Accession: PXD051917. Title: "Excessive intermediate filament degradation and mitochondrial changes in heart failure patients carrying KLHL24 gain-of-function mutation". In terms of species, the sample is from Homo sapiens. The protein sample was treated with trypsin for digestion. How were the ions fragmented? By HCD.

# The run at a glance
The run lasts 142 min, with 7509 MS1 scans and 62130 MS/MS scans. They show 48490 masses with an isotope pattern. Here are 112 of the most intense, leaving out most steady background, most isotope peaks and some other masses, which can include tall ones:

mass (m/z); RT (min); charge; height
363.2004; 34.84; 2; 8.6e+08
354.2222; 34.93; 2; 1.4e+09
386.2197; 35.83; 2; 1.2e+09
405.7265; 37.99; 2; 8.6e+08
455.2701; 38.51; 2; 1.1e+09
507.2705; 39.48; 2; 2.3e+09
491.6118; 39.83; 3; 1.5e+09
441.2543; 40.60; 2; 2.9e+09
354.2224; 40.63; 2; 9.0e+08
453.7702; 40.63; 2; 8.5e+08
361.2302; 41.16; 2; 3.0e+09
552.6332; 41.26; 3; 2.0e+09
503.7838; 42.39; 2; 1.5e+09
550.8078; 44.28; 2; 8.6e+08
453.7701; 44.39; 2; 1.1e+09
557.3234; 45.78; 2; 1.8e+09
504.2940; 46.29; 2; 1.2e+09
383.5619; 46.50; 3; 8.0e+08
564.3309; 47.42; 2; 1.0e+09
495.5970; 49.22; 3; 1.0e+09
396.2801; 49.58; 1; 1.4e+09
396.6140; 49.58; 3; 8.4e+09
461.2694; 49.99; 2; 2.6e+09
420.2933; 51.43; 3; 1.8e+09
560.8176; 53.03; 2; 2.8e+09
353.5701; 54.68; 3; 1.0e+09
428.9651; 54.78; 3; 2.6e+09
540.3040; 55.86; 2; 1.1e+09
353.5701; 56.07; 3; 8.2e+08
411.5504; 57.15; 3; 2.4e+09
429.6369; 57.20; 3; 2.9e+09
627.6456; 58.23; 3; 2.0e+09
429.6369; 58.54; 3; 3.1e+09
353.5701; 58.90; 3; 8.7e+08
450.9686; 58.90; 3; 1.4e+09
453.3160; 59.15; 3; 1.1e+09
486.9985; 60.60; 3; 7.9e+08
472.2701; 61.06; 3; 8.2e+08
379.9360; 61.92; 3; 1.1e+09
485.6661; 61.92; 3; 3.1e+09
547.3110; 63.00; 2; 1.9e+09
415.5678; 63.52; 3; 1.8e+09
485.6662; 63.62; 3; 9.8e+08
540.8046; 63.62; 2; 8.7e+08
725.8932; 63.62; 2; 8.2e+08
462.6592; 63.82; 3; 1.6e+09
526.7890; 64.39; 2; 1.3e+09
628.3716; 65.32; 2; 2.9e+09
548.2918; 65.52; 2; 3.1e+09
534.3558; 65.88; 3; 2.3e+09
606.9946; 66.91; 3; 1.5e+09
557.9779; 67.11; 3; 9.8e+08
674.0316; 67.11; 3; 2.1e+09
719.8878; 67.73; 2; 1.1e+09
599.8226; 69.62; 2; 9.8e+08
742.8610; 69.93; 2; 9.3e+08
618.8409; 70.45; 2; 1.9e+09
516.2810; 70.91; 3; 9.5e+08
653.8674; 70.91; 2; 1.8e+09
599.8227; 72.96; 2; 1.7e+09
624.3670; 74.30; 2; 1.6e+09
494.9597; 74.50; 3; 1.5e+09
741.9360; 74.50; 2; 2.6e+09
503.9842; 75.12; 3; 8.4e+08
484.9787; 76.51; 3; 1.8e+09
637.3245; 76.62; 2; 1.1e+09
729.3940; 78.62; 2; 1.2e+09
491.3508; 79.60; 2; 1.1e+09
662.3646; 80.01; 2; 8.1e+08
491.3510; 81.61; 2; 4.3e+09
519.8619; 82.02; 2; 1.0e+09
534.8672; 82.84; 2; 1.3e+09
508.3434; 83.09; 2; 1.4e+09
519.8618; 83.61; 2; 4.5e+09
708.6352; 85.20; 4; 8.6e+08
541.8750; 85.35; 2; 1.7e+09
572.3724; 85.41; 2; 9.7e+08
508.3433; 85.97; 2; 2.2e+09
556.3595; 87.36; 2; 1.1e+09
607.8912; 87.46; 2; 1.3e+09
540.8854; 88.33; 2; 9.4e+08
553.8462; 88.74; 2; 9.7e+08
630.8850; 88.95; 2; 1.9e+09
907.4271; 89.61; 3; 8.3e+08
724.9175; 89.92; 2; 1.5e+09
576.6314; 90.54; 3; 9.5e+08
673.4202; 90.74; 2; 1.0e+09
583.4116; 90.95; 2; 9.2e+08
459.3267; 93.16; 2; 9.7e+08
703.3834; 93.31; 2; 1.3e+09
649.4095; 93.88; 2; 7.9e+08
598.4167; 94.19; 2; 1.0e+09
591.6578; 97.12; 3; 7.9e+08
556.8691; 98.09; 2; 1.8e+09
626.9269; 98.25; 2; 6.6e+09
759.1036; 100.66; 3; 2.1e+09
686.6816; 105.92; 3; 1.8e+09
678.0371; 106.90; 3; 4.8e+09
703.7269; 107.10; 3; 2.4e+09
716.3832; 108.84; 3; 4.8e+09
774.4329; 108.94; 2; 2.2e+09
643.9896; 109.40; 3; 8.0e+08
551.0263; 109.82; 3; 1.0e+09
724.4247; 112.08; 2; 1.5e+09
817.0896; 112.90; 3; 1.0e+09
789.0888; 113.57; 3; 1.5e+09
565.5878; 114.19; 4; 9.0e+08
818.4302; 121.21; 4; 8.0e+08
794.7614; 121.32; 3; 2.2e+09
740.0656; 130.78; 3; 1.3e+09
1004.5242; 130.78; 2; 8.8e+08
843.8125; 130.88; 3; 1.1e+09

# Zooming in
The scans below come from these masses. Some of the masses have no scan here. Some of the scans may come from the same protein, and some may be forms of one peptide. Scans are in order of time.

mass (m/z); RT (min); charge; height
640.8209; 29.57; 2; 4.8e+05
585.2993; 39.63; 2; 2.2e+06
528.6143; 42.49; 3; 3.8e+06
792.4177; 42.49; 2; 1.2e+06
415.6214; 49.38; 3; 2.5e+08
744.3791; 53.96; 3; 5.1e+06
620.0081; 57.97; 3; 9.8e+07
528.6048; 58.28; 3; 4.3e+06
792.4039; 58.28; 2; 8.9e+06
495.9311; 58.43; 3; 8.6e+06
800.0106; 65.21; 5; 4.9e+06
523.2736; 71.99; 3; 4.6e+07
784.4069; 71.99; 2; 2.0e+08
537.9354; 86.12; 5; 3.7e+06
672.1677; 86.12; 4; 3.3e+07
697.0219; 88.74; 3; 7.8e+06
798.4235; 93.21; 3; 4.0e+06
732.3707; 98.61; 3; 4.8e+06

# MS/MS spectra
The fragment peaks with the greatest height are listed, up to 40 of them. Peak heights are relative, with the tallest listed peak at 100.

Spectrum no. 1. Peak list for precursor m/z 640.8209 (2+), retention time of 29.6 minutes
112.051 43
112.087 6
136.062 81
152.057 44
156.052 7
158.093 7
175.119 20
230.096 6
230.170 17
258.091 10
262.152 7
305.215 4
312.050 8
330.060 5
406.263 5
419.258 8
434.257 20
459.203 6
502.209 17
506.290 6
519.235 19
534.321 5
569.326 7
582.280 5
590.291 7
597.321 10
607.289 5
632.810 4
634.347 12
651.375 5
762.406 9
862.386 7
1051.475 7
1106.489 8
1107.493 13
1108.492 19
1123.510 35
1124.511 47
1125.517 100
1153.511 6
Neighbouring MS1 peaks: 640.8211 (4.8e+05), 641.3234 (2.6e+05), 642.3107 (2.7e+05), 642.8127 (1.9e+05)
Peptide call: (+304.21)-NSQQPC(+57.02)SR [confident]
Fragment assignments:
175.119  y1
262.152  y2
519.235  y4
862.386  y7
419.258  b1
506.290  b2
634.347  b3
762.406  b4
158.093  y1-NH3
502.209  y4-NH3
112.087  Imm-R-NH3
305.215  tag ion

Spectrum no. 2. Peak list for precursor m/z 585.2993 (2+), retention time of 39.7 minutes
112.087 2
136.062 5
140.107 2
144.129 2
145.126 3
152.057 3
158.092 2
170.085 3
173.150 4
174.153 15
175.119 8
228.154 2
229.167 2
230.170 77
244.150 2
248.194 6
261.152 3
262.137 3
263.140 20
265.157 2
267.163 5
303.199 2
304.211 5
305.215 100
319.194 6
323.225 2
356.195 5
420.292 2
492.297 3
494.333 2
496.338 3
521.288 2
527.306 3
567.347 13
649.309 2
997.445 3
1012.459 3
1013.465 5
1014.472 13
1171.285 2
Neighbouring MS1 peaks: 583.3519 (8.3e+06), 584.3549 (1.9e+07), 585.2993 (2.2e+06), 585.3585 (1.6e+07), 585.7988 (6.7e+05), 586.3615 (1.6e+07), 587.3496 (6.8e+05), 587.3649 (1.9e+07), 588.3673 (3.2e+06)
Peptide call: unknown

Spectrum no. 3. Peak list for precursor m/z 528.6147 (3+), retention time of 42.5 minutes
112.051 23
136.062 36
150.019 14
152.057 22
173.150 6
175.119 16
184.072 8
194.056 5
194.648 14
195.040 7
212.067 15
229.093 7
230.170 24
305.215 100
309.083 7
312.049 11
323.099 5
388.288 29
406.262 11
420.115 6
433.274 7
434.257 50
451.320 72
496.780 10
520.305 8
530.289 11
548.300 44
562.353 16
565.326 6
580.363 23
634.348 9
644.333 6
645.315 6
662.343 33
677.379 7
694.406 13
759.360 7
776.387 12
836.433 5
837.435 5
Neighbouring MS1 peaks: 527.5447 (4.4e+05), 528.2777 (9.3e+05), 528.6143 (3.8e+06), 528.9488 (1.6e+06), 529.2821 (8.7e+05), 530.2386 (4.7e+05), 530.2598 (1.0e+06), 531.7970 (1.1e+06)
Peptide call: (+304.21)-ENNNNNEK(+304.21) [confident]
Fragment assignments:
451.320  y1
580.363  y2
694.406  y3
434.257  b1
548.300  b2
662.343  b3
776.387  b4
562.353  y2-H2O
677.379  y3-NH3
530.289  b2-H2O
644.333  b3-H2O
645.315  b3-NH3
759.360  b4-NH3
406.262  a1
520.305  a2
634.348  a3
229.093  internal NN
305.215  tag ion

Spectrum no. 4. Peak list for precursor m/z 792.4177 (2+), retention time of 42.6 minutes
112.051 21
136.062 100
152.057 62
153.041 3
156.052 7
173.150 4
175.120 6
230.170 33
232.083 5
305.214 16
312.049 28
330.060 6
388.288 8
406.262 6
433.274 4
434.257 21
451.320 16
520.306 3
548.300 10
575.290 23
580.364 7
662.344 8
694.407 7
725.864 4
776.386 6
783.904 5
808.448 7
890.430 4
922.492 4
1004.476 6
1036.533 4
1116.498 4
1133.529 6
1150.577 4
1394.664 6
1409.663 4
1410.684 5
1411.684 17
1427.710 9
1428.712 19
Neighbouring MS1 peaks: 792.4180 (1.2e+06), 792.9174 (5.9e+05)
Same neutral mass as scan 3, in a different charge state and at about the same time. Recurring here: that scan's b1, b2, b3, b4, y1, y2 and y3.
Peptide call: (+304.21)-ENNNNNEK(+304.21) [confident]
Fragment assignments:
451.320  y1
580.364  y2
694.407  y3
808.448  y4
922.492  y5
1036.533  y6
1150.577  y7
434.257  b1
548.300  b2
662.344  b3
776.386  b4
890.430  b5
1004.476  b6
1116.498  b7-NH3
406.262  a1
520.306  a2
783.904  precursor-NH3++
305.214  tag ion

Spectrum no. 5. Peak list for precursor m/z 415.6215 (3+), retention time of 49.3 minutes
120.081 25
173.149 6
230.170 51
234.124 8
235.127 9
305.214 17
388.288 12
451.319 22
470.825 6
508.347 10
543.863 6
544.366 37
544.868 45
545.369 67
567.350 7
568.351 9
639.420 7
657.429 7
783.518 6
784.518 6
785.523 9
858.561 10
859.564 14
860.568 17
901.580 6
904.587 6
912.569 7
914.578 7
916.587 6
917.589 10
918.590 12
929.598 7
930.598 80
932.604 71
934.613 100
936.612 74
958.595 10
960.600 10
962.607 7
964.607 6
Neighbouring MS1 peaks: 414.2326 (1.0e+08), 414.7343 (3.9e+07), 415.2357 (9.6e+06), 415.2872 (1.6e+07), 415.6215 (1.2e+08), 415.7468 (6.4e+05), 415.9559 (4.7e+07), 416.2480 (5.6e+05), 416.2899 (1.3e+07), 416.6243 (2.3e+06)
Peptide call: not identified

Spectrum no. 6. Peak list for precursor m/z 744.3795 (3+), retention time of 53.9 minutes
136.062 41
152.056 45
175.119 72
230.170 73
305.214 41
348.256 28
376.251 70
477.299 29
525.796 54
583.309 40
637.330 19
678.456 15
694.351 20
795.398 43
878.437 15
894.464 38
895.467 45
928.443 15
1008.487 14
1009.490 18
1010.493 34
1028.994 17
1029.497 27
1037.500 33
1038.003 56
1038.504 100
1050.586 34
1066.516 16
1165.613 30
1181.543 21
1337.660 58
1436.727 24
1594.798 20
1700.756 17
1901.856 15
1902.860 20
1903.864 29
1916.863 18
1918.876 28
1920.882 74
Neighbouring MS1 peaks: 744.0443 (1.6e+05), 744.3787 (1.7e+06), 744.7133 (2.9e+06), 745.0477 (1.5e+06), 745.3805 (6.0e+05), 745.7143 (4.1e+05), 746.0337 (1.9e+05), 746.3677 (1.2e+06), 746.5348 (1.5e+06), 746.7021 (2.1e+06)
Peptide call: (+304.21)-ATC(+57.02)GTVGDDNEEAK(+304.21)R [confident]
Fragment assignments:
175.119  y1
678.456  y3
1050.586  y6
525.796  y6++
1165.613  y7
583.309  y7++
1337.660  y9
1436.727  y10
1594.798  y12
928.443  y14++
376.251  b1
477.299  b2
637.330  b3
694.351  b4
795.398  b5
894.464  b6
1066.516  b8
1181.543  b9
348.256  a1
305.214  tag ion

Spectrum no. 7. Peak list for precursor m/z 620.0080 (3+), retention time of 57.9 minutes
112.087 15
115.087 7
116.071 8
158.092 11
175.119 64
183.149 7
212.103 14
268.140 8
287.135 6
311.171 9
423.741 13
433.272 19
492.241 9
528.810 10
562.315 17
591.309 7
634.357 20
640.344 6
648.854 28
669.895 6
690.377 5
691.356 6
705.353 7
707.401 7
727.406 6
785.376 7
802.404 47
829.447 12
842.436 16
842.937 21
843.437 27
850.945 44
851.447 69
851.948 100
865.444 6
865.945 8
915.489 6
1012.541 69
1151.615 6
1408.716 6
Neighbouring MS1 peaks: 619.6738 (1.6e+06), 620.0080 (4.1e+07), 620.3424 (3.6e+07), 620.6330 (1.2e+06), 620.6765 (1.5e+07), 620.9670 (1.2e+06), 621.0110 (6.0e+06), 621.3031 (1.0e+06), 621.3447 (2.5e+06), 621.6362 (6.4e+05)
Peptide call: (+304.21)-QEQRPLPNVSTER [confident]
Fragment assignments:
175.119  y1
492.241  y4
591.309  y5
705.353  y6
802.404  y7
915.489  y8
1012.541  y9
648.854  y11++
433.272  b1
562.315  b2
690.377  b3
423.741  b4++
528.810  b6++
634.357  b8++
727.406  b10++
158.092  y1-NH3
287.135  y2-NH3
785.376  y7-NH3
1151.615  y10-NH3
640.344  y11-NH3++
1408.716  y12-NH3
829.447  b4-NH3
212.103  internal PN
311.171  internal PNV
112.087  Imm-R-NH3

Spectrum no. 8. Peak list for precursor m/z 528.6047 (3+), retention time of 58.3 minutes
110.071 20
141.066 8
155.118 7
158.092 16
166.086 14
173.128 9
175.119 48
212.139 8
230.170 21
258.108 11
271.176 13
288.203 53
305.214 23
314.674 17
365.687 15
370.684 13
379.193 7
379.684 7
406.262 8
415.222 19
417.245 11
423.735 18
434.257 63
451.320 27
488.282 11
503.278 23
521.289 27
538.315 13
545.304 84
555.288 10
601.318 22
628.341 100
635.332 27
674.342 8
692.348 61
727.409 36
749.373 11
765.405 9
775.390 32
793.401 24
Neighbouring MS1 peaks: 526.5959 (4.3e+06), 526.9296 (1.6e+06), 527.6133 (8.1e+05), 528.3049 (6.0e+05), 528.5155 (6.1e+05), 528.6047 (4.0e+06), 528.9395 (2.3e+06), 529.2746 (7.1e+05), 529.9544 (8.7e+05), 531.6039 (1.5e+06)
Peptide call: (+304.21)-ESNGTVM(+15.99)GAELR [confident]
Fragment assignments:
175.119  y1
288.203  y2
417.245  y3
488.282  y4
545.304  y5
434.257  b1
521.289  b2
635.332  b3
692.348  b4
793.401  b5
158.092  y1-NH3
271.176  y2-NH3
628.341  y6-CH4SO
727.409  y7-CH4SO
503.278  b2-H2O
674.342  b4-H2O
775.390  b5-H2O
406.262  a1
765.405  a5
258.108  internal GAE
305.214  tag ion

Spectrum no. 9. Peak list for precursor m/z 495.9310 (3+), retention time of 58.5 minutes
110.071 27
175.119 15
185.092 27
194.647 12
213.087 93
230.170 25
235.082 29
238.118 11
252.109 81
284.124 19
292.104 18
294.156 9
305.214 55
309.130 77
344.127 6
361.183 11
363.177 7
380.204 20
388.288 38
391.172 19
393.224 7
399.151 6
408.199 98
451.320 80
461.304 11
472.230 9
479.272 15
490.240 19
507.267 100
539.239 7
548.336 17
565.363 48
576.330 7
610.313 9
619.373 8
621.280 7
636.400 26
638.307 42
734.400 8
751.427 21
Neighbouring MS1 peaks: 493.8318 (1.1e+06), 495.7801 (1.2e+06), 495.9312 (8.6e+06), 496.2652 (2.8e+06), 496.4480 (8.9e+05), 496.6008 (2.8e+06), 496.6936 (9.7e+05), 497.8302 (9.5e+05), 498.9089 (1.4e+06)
Peptide call: NHGVVMPDANK(+304.21) [confident]
Fragment assignments:
451.320  y1
565.363  y2
636.400  y3
751.427  y4
393.224  y8+++
252.109  b2
309.130  b3
408.199  b4
507.267  b5
638.307  b6
548.336  y2-NH3
619.373  y3-NH3
734.400  y4-NH3
235.082  b2-NH3
292.104  b3-NH3
391.172  b4-NH3
490.240  b5-NH3
621.280  b6-NH3
380.204  a4
479.272  a5
610.313  a6
185.092  internal PD-CO
213.087  internal PD
284.124  internal PDA
294.156  internal HGV
344.127  internal MPD
110.071  Imm-H
305.214  tag ion

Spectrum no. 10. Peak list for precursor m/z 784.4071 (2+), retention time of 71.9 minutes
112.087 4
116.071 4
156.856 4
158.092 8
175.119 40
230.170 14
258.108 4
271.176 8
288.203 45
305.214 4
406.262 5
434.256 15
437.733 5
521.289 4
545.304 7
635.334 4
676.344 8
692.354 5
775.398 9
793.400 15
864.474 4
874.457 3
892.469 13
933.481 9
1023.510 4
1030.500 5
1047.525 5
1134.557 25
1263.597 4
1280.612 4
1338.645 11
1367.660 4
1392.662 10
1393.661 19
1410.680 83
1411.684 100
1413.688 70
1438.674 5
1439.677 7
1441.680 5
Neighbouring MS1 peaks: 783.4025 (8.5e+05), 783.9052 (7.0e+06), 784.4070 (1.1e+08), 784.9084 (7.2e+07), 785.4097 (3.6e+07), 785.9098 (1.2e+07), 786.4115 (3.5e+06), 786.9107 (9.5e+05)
Against scan 8, this peptide measures about 15.99 Da lighter. Recurring here: that scan's b1, b2, b3, b4, b5, y1, y2 and y5.
Peptide call: (+304.21)-ESNGTVMGAELR [confident]
Fragment assignments:
175.119  y1
288.203  y2
545.304  y5
676.344  y6
933.481  y9
1047.525  y10
1134.557  y11
434.256  b1
521.289  b2
635.334  b3
692.354  b4
793.400  b5
892.469  b6
1023.510  b7
1280.612  b10
158.092  y1-NH3
271.176  y2-NH3
1030.500  y10-NH3
874.457  b6-H2O
406.262  a1
864.474  a6
258.108  internal GAE
112.087  Imm-R-NH3
305.214  tag ion

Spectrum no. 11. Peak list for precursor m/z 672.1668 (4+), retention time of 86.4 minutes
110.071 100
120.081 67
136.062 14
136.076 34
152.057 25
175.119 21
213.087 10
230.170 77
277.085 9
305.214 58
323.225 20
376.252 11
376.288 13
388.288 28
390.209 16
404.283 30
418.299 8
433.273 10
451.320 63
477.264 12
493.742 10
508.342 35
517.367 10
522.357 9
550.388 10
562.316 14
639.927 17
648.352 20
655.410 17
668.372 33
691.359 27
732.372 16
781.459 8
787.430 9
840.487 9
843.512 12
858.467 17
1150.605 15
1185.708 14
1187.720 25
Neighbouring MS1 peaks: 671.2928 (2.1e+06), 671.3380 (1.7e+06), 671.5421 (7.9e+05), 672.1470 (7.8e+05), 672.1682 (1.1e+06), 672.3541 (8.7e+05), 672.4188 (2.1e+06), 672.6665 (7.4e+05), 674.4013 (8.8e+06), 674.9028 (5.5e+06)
Peptide call: (+304.21)-VLGK(+304.21)PK(+304.21)PEEMNVK(+304.21) [confident]
Fragment assignments:
451.320  y1
550.388  y2
1150.605  y7
840.487  y9++
404.283  b1
517.367  b2
376.288  a1
305.214  tag ion

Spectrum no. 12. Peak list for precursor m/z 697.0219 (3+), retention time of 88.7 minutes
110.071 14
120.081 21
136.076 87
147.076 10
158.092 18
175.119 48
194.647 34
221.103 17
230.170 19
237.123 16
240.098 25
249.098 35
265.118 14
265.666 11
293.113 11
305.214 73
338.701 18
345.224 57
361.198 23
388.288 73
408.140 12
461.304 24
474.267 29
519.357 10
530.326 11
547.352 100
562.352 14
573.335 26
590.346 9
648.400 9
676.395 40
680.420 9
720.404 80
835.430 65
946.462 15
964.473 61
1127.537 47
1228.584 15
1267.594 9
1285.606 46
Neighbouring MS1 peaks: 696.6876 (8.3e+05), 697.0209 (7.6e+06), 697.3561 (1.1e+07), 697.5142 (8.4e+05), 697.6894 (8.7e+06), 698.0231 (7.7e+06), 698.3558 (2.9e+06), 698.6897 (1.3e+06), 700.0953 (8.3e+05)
Peptide call: NK(+304.21)EQGTYEDFVEGLR [confident]
Fragment assignments:
175.119  y1
345.224  y3
474.267  y4
573.335  y5
720.404  y6
835.430  y7
964.473  y8
1127.537  y9
1228.584  y10
1285.606  y11
547.352  b2
676.395  b3
338.701  b3++
158.092  y1-NH3
946.462  y8-H2O
1267.594  y11-H2O
530.326  b2-NH3
265.666  b2-NH3++
519.357  a2
648.400  a3
237.123  internal TY-CO
265.118  internal TY
293.113  internal YE
408.140  internal YED
562.352  internal K(+304.21)E
120.081  Imm-F
136.076  Imm-Y
305.214  tag ion

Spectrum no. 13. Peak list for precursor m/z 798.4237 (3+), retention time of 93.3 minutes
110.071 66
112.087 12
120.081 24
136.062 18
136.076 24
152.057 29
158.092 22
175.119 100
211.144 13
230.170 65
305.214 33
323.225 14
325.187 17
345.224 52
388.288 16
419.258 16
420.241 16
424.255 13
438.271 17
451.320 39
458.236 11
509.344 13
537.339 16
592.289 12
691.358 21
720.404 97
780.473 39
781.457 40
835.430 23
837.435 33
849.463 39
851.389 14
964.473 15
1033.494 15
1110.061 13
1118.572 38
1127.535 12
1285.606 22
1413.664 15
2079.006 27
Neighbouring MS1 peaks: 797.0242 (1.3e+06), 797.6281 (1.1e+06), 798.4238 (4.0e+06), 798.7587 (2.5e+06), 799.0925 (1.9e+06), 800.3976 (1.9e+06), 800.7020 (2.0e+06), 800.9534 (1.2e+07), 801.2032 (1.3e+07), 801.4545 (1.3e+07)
Against scan 12, the neutral mass is about 304.21 Da heavier. Recurring here: scan 12's y1, y3, y6, y7, y8, y9 and y11.
Peptide call: (+304.21)-NK(+304.21)EQGTYEDFVEGLR [confident]
Fragment assignments:
175.119  y1
345.224  y3
720.404  y6
835.430  y7
964.473  y8
1127.535  y9
1285.606  y11
1413.664  y12
419.258  b1
837.435  b9++
158.092  y1-NH3
112.087  Imm-R-NH3
120.081  Imm-F
136.076  Imm-Y
305.214  tag ion

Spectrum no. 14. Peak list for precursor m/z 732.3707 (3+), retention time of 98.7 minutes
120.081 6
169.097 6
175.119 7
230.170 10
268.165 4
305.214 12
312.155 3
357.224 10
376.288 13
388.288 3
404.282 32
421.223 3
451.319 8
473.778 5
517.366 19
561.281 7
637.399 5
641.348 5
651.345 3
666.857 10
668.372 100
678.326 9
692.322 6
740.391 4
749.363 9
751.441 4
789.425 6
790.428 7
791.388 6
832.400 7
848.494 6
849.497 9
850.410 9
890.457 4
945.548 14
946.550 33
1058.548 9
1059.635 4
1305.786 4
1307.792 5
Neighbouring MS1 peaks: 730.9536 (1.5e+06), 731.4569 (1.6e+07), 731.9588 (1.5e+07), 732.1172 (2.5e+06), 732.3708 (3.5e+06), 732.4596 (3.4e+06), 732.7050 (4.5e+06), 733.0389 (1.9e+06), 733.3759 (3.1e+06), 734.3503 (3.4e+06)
Peptide call: (+304.21)-EEDATLSSPAVVMPTMGR [confident]
Fragment assignments:
175.119  y1
561.281  y5
692.322  y6
791.388  y7
890.457  y8
1058.548  y10
678.326  b3
749.363  b4
850.410  b5
832.400  b5-H2O
305.214  tag ion

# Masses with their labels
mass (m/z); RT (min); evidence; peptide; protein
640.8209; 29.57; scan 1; (+304.21)-NSQQPC(+57.02)SR; FIG4
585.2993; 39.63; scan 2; no label; -
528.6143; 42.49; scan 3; (+304.21)-ENNNNNEK(+304.21); COIL
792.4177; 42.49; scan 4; (+304.21)-ENNNNNEK(+304.21); COIL
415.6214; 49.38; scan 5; no label; -
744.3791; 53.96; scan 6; (+304.21)-ATC(+57.02)GTVGDDNEEAK(+304.21)R; COIL
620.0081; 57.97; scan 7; (+304.21)-QEQRPLPNVSTER; C1orf198
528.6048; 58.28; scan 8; (+304.21)-ESNGTVM(+15.99)GAELR; MYL4
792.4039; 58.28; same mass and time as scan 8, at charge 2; (+304.21)-ESNGTVM(+15.99)GAELR; MYL4
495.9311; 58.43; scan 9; NHGVVMPDANK(+304.21); ALDH6A1
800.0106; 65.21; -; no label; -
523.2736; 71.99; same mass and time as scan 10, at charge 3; (+304.21)-ESNGTVMGAELR; MYL4
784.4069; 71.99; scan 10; (+304.21)-ESNGTVMGAELR; MYL4
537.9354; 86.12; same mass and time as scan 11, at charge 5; (+304.21)-VLGK(+304.21)PK(+304.21)PEEMNVK(+304.21); MYL4
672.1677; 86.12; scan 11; (+304.21)-VLGK(+304.21)PK(+304.21)PEEMNVK(+304.21); MYL4
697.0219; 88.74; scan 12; NK(+304.21)EQGTYEDFVEGLR; MYL4
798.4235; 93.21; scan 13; (+304.21)-NK(+304.21)EQGTYEDFVEGLR; MYL4
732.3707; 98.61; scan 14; (+304.21)-EEDATLSSPAVVMPTMGR; ALDH6A1

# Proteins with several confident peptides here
- Scans 3, 4 and 6: 2 peptides of Coilin (COIL, P38432). These scans cover residues 137-144 and 168-182 of its 576 residues.
- Scans 8, 10, 11, 12 and 13: 3 peptides of Myosin light chain 4 (MYL4, P12829). These scans cover residues 97-109, 126-140 and 145-156 of its 197 residues.
- Scans 9 and 14: 2 peptides of Methylmalonate-semialdehyde/malonate-semialdehyde dehydrogenase [acylating], mitochondrial (ALDH6A1, Q02252). These scans cover residues 288-298 and 518-535 of its 535 residues.